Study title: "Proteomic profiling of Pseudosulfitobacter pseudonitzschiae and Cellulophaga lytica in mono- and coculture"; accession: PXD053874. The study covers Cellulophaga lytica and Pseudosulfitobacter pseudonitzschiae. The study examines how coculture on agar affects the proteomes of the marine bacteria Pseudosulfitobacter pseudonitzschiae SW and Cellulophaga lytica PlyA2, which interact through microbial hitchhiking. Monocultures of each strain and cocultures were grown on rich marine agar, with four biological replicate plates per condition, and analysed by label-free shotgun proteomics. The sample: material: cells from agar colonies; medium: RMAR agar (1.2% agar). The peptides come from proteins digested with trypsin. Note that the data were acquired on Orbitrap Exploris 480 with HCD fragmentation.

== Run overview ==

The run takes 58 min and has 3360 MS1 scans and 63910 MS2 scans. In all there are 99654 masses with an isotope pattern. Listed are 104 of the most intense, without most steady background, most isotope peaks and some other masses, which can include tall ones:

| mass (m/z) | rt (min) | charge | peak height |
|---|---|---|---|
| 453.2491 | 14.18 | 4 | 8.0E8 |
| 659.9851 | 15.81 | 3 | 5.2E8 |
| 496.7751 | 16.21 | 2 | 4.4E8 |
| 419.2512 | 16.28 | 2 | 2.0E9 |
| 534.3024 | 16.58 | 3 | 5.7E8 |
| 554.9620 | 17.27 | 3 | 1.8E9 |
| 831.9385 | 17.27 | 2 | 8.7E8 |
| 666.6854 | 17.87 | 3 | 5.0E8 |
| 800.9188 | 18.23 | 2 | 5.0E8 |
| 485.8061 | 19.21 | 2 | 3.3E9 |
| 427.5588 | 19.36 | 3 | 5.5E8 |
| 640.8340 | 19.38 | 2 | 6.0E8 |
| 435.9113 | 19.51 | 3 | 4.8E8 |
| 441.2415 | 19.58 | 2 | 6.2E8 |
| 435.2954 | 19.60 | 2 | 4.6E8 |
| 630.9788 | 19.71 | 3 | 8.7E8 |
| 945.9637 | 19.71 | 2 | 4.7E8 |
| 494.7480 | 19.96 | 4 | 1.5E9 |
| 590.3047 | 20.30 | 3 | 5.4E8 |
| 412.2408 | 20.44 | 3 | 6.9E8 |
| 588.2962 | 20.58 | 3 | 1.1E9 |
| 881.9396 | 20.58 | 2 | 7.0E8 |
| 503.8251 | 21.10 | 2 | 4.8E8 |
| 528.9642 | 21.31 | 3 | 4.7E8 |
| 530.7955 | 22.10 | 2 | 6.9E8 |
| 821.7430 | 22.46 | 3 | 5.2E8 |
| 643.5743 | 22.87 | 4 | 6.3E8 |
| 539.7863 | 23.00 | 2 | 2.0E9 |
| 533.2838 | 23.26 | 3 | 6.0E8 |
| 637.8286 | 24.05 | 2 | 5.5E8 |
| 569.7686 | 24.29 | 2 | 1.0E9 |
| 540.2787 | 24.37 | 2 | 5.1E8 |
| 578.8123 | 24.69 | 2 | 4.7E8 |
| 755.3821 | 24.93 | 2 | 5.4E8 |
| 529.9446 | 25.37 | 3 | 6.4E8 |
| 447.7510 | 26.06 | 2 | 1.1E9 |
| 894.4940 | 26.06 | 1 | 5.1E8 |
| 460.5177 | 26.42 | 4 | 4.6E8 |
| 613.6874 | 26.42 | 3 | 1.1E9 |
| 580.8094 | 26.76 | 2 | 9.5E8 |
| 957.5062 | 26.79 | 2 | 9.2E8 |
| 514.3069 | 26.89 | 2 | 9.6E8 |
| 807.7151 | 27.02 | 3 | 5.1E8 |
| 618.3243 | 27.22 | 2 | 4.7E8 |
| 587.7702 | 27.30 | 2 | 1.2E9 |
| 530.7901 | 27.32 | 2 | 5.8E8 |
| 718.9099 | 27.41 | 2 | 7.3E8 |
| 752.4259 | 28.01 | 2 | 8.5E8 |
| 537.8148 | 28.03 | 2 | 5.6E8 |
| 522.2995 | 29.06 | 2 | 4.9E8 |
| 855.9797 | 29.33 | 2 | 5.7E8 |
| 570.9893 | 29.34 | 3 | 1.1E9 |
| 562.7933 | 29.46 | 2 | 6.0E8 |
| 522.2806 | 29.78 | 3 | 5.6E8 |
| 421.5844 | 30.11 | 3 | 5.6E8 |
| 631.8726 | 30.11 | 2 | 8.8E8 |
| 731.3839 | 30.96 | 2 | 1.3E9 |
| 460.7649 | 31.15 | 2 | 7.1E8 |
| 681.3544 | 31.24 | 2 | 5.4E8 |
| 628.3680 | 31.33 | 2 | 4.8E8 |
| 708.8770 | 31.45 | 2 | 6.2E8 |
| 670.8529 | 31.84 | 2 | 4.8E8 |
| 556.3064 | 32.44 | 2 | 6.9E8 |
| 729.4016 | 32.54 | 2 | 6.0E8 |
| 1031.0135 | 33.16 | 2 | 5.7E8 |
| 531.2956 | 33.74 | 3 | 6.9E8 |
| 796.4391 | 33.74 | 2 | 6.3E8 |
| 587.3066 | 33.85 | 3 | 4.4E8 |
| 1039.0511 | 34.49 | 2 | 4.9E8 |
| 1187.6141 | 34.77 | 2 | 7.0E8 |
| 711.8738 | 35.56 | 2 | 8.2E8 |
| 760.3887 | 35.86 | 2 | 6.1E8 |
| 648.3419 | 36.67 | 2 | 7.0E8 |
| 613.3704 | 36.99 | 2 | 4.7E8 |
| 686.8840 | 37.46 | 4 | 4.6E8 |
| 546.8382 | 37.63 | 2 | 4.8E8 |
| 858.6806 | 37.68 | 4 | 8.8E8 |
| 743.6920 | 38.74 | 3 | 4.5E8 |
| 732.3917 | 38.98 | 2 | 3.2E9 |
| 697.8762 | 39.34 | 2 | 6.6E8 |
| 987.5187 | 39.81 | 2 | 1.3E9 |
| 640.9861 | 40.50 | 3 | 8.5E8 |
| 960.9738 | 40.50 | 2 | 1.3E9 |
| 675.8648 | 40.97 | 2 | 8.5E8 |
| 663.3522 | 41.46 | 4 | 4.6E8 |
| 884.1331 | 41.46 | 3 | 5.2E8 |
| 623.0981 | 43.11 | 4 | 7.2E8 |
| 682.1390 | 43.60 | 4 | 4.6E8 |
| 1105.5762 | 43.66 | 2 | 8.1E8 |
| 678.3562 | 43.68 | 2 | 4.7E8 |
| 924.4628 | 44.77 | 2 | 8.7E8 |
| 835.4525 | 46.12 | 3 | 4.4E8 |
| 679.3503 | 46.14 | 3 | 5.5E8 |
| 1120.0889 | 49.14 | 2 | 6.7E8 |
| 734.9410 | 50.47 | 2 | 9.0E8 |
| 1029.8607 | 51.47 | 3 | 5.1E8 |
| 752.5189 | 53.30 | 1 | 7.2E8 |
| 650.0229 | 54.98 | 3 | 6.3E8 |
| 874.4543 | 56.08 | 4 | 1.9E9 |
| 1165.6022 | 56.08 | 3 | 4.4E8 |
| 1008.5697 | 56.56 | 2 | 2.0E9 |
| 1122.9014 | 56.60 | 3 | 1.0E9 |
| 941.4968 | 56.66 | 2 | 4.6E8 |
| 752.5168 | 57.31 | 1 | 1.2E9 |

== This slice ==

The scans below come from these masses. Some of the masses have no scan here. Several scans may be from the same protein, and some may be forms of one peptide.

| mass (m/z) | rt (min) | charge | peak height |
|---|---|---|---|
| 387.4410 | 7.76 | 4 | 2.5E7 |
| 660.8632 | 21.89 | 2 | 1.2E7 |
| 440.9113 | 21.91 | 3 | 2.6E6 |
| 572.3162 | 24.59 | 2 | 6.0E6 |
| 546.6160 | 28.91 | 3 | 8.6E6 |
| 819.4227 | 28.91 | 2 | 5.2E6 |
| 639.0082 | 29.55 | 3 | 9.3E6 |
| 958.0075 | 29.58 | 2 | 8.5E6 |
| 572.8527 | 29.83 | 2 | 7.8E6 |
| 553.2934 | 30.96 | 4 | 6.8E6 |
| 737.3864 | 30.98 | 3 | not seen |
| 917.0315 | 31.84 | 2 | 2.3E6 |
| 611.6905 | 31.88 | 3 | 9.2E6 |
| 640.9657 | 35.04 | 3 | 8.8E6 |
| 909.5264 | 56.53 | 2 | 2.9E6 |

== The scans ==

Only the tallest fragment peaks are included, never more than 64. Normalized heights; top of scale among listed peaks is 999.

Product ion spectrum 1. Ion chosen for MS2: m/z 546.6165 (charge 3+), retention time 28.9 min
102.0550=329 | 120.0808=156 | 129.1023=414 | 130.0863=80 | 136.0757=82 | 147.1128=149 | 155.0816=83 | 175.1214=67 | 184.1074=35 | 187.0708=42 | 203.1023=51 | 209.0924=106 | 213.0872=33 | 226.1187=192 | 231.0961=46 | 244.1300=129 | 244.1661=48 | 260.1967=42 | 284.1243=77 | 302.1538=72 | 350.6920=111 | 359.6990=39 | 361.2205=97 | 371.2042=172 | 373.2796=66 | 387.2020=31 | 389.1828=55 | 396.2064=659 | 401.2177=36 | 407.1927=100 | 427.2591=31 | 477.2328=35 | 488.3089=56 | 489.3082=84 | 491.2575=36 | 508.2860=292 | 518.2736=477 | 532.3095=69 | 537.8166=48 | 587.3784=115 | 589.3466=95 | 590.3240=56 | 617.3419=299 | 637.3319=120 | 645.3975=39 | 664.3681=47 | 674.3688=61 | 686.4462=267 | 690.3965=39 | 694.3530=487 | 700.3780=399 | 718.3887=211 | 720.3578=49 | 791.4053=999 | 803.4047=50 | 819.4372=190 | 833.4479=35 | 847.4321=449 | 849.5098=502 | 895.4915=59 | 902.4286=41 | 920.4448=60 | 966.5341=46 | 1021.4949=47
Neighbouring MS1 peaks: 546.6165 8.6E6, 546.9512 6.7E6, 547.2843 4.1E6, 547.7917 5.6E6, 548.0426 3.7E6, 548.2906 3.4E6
Best match: RVDFVTEPGEFSVR
Probability: 99%
Peak assignments:
  102.06 immonium E
  120.08 b2-NH3^2
  155.08 int(PG)
  175.12 y1
  187.07 int(GE)
  203.10 int(TE-CO)
  213.09 int(TE-H2O)
  231.10 int(TE)
  284.12 int(EPG)
  350.69 b6-H2O^2
  359.70 b6^2
  361.22 y3
  371.20 b3
  387.20 y7-H2O^2
  396.21 y7^2
  477.23 int(FVTE)
  491.26 y4-NH3
  508.29 y4
  518.27 b4
  589.35 a5
  617.34 b5
  637.33 y5
  690.40 a6
  694.35 y6
  700.38 b6-H2O
  718.39 b6
  791.41 y7
  819.44 a7
  847.43 b7
  920.44 y8
  1021.49 y9
Probably co-isolated: DKYVVDLLK (2+, m/z 546.82): y1 147.11, b2 244.13, y2 260.20, y3 373.28, b3 407.19, y4 488.31, y5 587.38, y6 686.45, b6 720.36, y7 849.51

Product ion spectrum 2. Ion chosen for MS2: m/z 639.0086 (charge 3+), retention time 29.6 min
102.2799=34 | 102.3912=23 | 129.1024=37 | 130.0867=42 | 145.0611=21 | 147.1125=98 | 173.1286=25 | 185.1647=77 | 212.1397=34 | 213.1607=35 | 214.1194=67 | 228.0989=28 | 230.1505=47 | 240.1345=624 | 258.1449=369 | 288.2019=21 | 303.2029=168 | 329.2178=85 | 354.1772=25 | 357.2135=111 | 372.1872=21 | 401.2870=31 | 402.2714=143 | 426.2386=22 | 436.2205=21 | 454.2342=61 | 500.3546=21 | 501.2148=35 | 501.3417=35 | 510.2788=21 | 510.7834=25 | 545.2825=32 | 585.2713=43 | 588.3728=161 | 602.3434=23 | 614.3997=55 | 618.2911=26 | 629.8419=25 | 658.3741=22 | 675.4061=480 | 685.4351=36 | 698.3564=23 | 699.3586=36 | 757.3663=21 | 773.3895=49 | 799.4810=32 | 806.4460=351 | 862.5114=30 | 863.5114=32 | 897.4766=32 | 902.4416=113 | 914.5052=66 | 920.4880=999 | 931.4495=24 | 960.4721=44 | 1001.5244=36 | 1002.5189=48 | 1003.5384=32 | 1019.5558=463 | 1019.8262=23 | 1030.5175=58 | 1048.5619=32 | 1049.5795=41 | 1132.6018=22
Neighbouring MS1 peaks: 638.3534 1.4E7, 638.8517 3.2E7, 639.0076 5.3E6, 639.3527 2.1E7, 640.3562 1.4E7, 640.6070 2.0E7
Best match: RPYQIDEVDNANVLLR
Probability: 90%
Peak assignments:
  288.20 y2
  401.29 y3
  500.35 y4
  545.28 b4
  614.40 y5
  658.37 b5
  685.44 y6
  773.39 b6
  799.48 y7
  897.48 y8-NH3
  902.44 b7
  914.51 y8
Probably co-isolated: GSIVNMSSVVGVK (2+, m/z 638.85): b2 145.06, y1 147.11, b3 258.14, y3 303.20, b4 357.21, y4 402.27, y5 501.34, y6 588.37, y7 675.41, y8 806.45, y9 920.49, y10 1019.56

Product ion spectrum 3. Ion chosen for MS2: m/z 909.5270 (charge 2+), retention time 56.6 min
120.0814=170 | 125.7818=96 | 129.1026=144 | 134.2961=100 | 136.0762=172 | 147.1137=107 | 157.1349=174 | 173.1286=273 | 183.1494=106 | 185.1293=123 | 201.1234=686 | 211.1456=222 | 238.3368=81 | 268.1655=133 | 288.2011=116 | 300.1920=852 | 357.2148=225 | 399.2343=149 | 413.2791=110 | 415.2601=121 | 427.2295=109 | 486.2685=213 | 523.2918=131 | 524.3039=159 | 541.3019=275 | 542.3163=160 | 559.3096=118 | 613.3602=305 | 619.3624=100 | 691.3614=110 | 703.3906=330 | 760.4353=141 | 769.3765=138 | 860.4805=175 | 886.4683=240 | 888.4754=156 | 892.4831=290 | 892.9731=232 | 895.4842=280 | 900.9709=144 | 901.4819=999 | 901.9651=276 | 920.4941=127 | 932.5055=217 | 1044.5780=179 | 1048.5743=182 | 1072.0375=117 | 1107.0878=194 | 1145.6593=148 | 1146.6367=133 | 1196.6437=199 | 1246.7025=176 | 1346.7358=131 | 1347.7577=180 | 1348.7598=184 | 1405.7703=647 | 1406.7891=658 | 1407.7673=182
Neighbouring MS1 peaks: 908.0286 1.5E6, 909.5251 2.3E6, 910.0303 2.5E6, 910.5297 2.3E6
Best match: TVVLPLFQGFILDDIK
Probability: 90%
Peak assignments:
  120.08 immonium F
  129.10 y1-H2O
  147.11 y1
  173.13 a2
  201.12 b2
  300.19 b3
  357.21 y3-H2O
  413.28 b4
  486.27 int(PLFQ)
  703.39 y12^2
  920.49 y8
  1048.57 y9
  1405.77 y12

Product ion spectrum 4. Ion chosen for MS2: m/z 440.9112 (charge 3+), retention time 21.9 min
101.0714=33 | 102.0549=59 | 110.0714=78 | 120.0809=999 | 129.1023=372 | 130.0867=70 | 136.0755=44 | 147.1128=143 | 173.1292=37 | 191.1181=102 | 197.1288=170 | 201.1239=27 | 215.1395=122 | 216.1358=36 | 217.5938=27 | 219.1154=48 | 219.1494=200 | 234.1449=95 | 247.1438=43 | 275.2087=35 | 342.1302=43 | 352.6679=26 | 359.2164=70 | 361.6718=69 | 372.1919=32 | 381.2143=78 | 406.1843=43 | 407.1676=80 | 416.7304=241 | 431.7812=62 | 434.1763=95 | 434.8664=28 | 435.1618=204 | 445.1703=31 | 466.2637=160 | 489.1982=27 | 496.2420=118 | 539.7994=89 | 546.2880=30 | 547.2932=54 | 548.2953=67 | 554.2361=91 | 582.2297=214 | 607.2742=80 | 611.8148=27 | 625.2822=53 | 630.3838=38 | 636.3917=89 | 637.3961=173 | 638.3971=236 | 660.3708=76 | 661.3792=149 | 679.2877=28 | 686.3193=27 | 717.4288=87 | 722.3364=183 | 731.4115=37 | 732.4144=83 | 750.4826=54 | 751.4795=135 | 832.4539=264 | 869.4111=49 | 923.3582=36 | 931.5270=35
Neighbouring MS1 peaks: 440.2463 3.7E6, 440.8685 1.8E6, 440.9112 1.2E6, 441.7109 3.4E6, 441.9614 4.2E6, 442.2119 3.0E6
Best match: ELFVDSNQLKK
Probability: 99%
Peak assignments:
  101.07 immonium Q
  102.05 a1
  120.08 immonium F
  129.10 y1-H2O
  130.09 y1-NH3
  147.11 y1
  215.14 a2
  275.21 y2
  359.22 y6^2
  372.19 b3-H2O
  416.73 y7^2
  445.17 int(DSNQ)
  466.26 y8^2
  539.80 y9^2
  717.43 y6
  832.45 y7
  931.53 y8
Probably co-isolated: QDAHFPEDFSK (3+, m/z 440.87): y2 234.14, y3 381.21, y4 496.24, y5 625.28, y6 722.34, y7 869.41

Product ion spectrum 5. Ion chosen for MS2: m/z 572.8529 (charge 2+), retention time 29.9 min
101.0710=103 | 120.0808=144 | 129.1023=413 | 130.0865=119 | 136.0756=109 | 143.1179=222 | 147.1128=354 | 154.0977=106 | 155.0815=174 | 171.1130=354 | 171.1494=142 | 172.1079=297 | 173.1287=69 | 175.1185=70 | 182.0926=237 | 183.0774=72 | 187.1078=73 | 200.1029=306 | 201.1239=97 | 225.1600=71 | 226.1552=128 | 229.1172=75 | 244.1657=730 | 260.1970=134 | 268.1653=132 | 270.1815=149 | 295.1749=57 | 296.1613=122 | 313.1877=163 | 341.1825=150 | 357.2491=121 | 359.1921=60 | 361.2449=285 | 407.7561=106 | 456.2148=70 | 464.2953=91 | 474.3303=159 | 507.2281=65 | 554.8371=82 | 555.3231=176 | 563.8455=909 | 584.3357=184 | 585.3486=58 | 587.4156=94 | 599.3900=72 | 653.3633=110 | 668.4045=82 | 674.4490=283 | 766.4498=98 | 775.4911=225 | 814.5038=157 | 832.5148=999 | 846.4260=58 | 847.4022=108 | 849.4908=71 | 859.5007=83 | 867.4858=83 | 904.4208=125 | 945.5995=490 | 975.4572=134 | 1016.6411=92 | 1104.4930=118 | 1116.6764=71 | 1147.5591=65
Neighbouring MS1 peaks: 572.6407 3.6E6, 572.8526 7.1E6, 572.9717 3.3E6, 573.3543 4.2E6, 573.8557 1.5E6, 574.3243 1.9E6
Best match: QAITLKELTK
Probability: 85%
Peak assignments:
  101.07 a1
  129.10 y1-H2O
  130.09 y1-NH3
  147.11 y1
  172.11 a2
  182.09 b2-H2O
  183.08 b2-NH3
  200.10 b2
  295.17 b3-H2O
  296.16 b3-NH3
  313.19 b3
  361.24 y3
  407.76 y7-H2O^2
  464.30 y8-H2O^2
  563.85 p-H2O^2
  766.45 b7-H2O
  814.50 y7-H2O
  832.51 y7
  945.60 y8
  1016.64 y9

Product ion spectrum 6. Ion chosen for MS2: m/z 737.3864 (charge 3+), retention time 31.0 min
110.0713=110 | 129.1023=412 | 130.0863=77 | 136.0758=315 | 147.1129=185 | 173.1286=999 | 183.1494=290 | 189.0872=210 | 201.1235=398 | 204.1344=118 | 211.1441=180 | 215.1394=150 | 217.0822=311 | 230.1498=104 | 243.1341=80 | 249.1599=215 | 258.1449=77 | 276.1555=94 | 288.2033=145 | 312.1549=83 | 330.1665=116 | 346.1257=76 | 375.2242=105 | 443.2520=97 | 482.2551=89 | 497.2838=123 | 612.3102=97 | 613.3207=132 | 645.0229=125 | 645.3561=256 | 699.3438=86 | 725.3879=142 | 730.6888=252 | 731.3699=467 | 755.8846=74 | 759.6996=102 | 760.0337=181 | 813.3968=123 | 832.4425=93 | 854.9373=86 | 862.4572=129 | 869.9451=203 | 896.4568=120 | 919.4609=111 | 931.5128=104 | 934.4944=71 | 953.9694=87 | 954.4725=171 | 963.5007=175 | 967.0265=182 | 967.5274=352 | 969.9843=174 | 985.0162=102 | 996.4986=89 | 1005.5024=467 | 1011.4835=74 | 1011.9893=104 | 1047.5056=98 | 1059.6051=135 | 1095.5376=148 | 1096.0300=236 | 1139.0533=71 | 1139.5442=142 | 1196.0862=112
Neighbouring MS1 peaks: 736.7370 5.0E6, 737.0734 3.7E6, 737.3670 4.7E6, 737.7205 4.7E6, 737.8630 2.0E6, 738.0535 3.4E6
Best match: ELTKLDIGDYVTHIDHGVGK
Probability: 99%
Peak assignments:
  110.07 immonium H
  129.10 y1-H2O
  130.09 y1-NH3
  136.08 immonium Y
  147.11 y1
  204.13 y2
  215.14 a2
  243.13 b2
  482.26 y9^2
  497.28 y5
  612.31 y6
  613.32 y11^2
  699.34 y13^2
  725.39 y7
  755.88 y14^2
  813.40 y15^2
  862.46 y8
  869.95 y16^2
  954.47 b17^2
  963.50 y9

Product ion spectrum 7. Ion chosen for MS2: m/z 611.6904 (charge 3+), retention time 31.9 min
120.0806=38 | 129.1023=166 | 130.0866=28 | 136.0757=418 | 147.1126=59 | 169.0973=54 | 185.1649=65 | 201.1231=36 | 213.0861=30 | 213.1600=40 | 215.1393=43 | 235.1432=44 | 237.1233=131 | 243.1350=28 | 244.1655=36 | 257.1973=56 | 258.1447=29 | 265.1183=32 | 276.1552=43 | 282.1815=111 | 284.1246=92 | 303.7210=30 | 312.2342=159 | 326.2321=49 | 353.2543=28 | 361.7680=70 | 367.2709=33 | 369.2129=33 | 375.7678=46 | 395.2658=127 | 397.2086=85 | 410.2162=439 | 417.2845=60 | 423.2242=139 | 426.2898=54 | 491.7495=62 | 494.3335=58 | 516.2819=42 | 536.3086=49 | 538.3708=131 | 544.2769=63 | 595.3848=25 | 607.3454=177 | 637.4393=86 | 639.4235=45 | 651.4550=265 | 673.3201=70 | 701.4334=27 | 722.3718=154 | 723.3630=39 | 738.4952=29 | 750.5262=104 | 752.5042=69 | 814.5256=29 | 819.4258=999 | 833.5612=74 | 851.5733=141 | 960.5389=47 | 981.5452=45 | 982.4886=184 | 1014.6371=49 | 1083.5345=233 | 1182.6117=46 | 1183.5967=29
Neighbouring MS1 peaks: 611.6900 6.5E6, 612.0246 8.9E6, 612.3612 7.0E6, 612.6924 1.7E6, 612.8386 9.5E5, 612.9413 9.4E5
Best match: KKPALLVTYPDALFEK
Probability: 99%
Peak assignments:
  120.08 immonium F
  129.10 b2^2
  130.09 y1-NH3
  136.08 immonium Y
  147.11 y1
  169.10 int(PA)
  185.16 int(LV-CO)
  201.12 int(VT)
  213.09 int(PD)
  213.16 int(LV)
  237.12 int(TY-CO)
  257.20 b2
  258.14 y2-H2O
  265.12 int(TY)
  276.16 y2
  282.18 int(PAL)
  284.12 int(PDA)
  326.23 b6^2
  375.77 b7^2
  395.27 int(PALL)
  397.21 int(PDAL)
  410.22 y7^2
  417.28 b8-H2O^2
  423.22 y3
  426.29 b8^2
  491.75 y8^2
  494.33 int(PALLV)
  536.31 y4
  538.37 b5
  544.28 int(PDALF)
  595.38 int(PALLVT)
  607.35 y5
  651.46 b6
  673.32 int(PDALFE)
  722.37 y6
  750.53 b7
  819.43 y7
  833.56 b8-H2O
  851.57 b8
  982.49 y8
  1014.64 b9
  1083.53 y9
  1182.61 y10

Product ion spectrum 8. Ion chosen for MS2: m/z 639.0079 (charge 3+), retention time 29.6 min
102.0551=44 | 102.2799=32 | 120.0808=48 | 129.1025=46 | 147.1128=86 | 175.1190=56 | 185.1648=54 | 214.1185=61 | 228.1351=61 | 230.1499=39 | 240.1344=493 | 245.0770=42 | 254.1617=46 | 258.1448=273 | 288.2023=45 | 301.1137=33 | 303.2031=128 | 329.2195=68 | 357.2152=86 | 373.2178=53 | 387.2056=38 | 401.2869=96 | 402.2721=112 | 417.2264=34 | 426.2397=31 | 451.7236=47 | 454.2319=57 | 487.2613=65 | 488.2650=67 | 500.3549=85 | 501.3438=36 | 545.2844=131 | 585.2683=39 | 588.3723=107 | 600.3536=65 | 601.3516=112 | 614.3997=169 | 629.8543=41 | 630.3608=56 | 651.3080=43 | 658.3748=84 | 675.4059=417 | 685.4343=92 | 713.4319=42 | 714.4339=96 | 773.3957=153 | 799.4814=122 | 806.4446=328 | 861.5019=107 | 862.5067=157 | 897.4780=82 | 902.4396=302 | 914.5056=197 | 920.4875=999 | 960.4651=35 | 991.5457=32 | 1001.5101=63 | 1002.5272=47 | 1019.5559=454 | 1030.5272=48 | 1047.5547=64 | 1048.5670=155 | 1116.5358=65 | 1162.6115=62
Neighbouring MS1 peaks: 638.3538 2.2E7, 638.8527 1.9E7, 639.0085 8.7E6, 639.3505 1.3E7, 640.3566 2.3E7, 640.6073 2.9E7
The same precursor as scan 2 and at about the same time. Recurring here: scan 2's b7, y2, y3, y4, y5, y6, y7 and y8.
Best match: RPYQIDEVDNANVLLR
Probability: 99%
Peak assignments:
  102.06 immonium E
  175.12 y1
  254.16 b2
  288.20 y2
  301.11 int(DNA)
  387.21 b6^2
  401.29 y3
  417.23 b3
  451.72 b7^2
  500.35 y4
  545.28 b4
  614.40 y5
  651.31 b11^2
  658.37 b5
  685.43 y6
  773.40 b6
  799.48 y7
  897.48 y8-NH3
  902.44 b7
  914.51 y8
  1001.51 b8
  1116.54 b9
Probably co-isolated: GSIVNMSSVVGVK (2+, m/z 638.85): y1 147.11, b3 258.14, y3 303.20, b4 357.22, y4 402.27, y5 501.34, y6 588.37, y7 675.41, y8 806.44, y9 920.49, y10 1019.56

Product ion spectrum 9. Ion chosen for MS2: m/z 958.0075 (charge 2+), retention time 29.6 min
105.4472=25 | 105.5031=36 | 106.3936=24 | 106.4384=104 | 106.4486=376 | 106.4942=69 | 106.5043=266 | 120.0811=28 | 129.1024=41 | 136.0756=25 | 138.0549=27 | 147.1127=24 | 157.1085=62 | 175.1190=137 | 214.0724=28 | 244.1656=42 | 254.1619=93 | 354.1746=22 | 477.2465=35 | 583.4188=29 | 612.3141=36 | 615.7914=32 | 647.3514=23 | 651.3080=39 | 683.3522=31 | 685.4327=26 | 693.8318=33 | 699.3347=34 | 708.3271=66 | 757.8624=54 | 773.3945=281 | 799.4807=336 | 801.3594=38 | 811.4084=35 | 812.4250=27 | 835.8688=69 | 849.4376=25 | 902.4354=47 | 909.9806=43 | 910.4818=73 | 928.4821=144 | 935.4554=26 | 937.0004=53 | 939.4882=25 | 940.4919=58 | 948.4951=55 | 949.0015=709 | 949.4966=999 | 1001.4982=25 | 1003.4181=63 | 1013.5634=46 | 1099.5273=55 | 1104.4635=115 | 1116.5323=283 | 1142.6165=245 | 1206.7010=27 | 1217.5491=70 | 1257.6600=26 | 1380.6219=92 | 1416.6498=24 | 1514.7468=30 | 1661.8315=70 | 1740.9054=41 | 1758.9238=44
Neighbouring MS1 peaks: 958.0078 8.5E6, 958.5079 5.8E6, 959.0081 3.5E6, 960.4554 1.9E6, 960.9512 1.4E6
The same neutral mass as scan 8, at another charge and at about the same time. Shared peaks include scan 8's b6, b7, b8, b9, b11^2, y1, y6 and y7.
Best match: RPYQIDEVDNANVLLR
Probability: 99%
Peak assignments:
  136.08 immonium Y
  157.11 y1-H2O
  175.12 y1
  254.16 b2
  615.79 b10^2
  651.31 b11^2
  685.43 y6
  699.33 b12-H2O^2
  708.33 b12^2
  757.86 b13^2
  773.39 b6
  799.48 y7
  902.44 b7
  949.00 p-H2O^2
  949.50 p-NH3^2
  1001.50 b8
  1013.56 y9
  1099.53 b9-NH3
  1116.53 b9
  1142.62 y10
  1257.66 y11
  1514.75 b13
  1661.83 y14
  1740.91 b15
  1758.92 y15

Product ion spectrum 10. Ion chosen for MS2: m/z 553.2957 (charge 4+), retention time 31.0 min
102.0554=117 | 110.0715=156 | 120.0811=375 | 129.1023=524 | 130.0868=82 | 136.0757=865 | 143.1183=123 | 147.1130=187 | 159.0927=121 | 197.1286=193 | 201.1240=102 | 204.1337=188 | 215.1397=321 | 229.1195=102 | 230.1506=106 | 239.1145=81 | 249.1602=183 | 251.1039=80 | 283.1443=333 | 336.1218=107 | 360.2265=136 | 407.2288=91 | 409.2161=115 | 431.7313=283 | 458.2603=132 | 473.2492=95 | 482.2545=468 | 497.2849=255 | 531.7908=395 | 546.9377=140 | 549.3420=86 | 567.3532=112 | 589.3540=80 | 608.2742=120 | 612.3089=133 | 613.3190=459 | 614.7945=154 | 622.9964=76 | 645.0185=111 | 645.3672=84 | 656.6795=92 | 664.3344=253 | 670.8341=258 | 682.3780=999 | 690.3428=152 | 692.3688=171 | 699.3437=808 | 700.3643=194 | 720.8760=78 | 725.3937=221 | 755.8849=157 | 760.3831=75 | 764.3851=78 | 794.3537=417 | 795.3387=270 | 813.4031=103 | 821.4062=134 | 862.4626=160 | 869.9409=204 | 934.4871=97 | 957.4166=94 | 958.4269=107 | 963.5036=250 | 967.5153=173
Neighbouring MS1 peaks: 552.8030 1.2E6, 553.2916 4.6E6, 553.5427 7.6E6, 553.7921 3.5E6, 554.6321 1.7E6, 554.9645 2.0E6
Same neutral mass as scan 6, at another charge and at about the same time. Shared peaks include that scan's y8, y9, y9^2, y11^2, y13^2, y14^2, y15^2 and y16^2.
Best match: ELTKLDIGDYVTHIDHGVGK
Probability: 99%
Peak assignments:
  102.06 a1
  110.07 immonium H
  129.10 y1-H2O
  130.09 y1-NH3
  136.08 immonium Y
  147.11 y1
  201.12 int(VT)
  204.13 y2
  215.14 a2
  229.12 int(LD)
  230.15 int(TK)
  239.11 int(TH)
  336.12 int(GDY)
  360.23 y4
  409.22 y11^3
  431.73 y8^2
  458.26 int(TKLD)
  473.25 y9-H2O^2
  482.25 y9^2
  497.28 y5
  531.79 y10^2
  567.35 b5-H2O
  612.31 y6
  613.32 y11^2
  623.00 y17^3
  656.68 y18^3
  670.83 y12^2
  682.38 b6-H2O
  690.34 y13-H2O^2
  699.34 y13^2
  725.39 y7
  755.88 y14^2
  813.40 y15^2
  862.46 y8
  869.94 y16^2
  963.50 y9
  967.52 b9-H2O

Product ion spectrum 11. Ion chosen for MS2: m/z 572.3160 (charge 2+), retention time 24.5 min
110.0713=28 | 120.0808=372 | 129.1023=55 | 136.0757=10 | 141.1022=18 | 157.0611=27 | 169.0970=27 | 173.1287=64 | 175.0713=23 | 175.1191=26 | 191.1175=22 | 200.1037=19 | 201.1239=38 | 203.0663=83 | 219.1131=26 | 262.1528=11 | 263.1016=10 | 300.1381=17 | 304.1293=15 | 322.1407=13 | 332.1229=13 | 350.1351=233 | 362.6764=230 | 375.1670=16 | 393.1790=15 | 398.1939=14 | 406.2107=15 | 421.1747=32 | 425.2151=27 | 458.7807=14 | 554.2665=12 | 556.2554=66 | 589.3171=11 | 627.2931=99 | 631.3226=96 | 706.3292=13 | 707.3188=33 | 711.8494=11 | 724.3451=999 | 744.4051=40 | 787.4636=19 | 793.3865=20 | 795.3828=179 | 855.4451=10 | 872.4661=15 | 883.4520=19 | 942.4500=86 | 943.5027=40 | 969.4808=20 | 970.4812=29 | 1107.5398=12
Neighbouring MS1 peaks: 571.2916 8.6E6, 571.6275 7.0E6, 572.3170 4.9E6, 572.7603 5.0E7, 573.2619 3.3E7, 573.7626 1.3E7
Best match: SLAQLPQMQK
Probability: 90%
Peak assignments:
  129.10 y1-H2O
  173.13 a2
  201.12 b2
  406.21 y3
  631.32 y5
  744.41 y6
  855.45 y7-NH3
  872.47 y7
  943.50 y8
Probably co-isolated: SDFAPAMYSR (2+, m/z 572.76): y1 175.12, b2 203.07, y2 262.15, b3 350.14, b4 421.17, y3 425.22, y4 556.26, y5 627.29, y6 724.35, y7 795.38, y8 942.45

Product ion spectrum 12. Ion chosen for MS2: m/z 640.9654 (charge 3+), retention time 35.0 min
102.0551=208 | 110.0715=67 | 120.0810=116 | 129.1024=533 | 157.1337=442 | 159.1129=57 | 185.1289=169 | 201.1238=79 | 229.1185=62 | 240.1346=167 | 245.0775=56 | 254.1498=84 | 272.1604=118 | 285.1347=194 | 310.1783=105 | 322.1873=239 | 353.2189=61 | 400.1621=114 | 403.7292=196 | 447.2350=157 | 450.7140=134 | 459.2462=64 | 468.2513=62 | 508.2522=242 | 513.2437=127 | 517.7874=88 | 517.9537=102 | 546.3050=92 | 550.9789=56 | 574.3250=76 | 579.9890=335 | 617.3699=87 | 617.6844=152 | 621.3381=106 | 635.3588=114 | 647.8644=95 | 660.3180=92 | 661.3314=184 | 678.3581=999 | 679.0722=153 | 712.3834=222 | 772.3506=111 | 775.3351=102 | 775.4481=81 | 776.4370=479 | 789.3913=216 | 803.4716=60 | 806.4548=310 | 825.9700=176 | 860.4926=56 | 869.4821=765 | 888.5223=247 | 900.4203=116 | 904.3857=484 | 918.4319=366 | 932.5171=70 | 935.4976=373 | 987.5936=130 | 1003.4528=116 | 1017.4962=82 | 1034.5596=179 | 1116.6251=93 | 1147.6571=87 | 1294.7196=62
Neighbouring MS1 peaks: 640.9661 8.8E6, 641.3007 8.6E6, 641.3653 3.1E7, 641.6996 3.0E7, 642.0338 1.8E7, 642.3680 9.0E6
Best match: FHDIFDEVEQDVHYK
Probability: 99%
Peak assignments:
  102.06 immonium E
  110.07 immonium H
  120.08 immonium F
  129.10 y1-H2O
  285.13 b2
  310.18 y2
  400.16 b3
  447.24 y3
  450.71 y7-H2O^2
  513.24 b4
  546.31 y4
  660.32 b5
  661.33 y5
  775.34 b6
  789.39 y6
  900.42 y7-H2O
  904.39 b7
  918.43 y7
  1003.45 b8
  1017.50 y8
Probably co-isolated: ALSVKEFLVEKGIGEFR (3+, m/z 641.37): b2 185.13, b3 272.16, y2 322.19, y4 508.25, y5 621.34, y6 678.36, y7 806.45, b8 888.52, y8 935.50, b9 987.59, y9 1034.56, b10 1116.63, y11 1294.72

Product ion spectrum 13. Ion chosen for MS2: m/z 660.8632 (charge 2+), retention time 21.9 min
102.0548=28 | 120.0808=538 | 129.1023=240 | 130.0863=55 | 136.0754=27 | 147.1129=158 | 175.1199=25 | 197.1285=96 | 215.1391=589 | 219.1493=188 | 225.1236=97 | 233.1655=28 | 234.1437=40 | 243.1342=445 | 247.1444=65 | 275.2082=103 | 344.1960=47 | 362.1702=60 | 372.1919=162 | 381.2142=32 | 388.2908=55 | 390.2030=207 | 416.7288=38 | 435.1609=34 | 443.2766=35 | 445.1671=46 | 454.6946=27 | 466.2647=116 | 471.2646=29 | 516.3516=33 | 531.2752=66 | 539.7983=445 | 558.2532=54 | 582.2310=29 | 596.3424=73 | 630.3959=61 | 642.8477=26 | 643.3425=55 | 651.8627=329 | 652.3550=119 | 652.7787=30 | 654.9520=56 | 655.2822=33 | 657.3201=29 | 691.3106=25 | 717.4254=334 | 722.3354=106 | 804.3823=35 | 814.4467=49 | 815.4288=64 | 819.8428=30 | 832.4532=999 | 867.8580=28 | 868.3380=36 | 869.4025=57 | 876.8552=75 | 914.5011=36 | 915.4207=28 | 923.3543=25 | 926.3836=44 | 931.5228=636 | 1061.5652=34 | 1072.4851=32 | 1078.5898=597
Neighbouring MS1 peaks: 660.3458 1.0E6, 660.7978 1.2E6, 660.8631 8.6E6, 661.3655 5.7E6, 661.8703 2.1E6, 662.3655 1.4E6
Same neutral mass as scan 4, in a different charge state and at about the same time. The peaks in common include scan 4's y1, y2, y6, y7, y7^2, y8, y8^2 and y9^2.
Best match: ELFVDSNQLKK
Probability: 99%
Peak assignments:
  102.05 a1
  120.08 immonium F
  129.10 y1-H2O
  130.09 y1-NH3
  147.11 y1
  215.14 a2
  219.15 int(FV-CO)
  225.12 b2-H2O
  243.13 b2
  247.14 int(FV)
  275.21 y2
  362.17 int(FVD)
  372.19 b3-H2O
  388.29 y3
  390.20 b3
  416.73 y7^2
  445.17 int(DSNQ)
  466.26 y8^2
  471.26 b4-H2O
  516.35 y4
  539.80 y9^2
  596.34 y10^2
  630.40 y5
  651.86 p-H2O^2
  652.36 p-NH3^2
  717.43 y6
  814.45 y7-H2O
  815.43 y7-NH3
  832.45 y7
  914.50 y8-NH3
  915.42 b8-H2O
  931.52 y8
  1061.57 y9-NH3
  1078.59 y9

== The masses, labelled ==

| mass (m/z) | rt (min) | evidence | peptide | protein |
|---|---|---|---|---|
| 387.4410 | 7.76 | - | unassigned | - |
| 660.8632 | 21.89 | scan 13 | ELFVDSNQLKK | mfd |
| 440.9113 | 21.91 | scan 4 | ELFVDSNQLKK | mfd |
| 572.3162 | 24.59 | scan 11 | SLAQLPQMQK | mfd |
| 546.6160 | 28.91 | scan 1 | RVDFVTEPGEFSVR | mfd |
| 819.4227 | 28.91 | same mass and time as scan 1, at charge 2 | RVDFVTEPGEFSVR | mfd |
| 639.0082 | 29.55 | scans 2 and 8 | RPYQIDEVDNANVLLR | mfd |
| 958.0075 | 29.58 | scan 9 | RPYQIDEVDNANVLLR | mfd |
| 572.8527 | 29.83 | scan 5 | QAITLKELTK | mfd |
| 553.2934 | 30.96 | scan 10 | ELTKLDIGDYVTHIDHGVGK | mfd |
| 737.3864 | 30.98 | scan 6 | ELTKLDIGDYVTHIDHGVGK | mfd |
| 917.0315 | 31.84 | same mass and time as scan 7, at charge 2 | KKPALLVTYPDALFEK | mfd |
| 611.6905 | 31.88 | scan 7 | KKPALLVTYPDALFEK | mfd |
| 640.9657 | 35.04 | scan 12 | FHDIFDEVEQDVHYK | mfd |
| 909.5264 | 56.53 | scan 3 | TVVLPLFQGFILDDIK | mfd |

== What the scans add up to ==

- Scans 1, 2, 3, 4, 5, 6, 7, 8, 9, 10, 11, 12 and 13: 9 peptides of Transcription-repair-coupling factor (mfd, F0RBE1). These scans cover residues 9-18, 90-105, 116-131, 167-180, 289-299, 364-394 and 420-445 of its 1113 residues.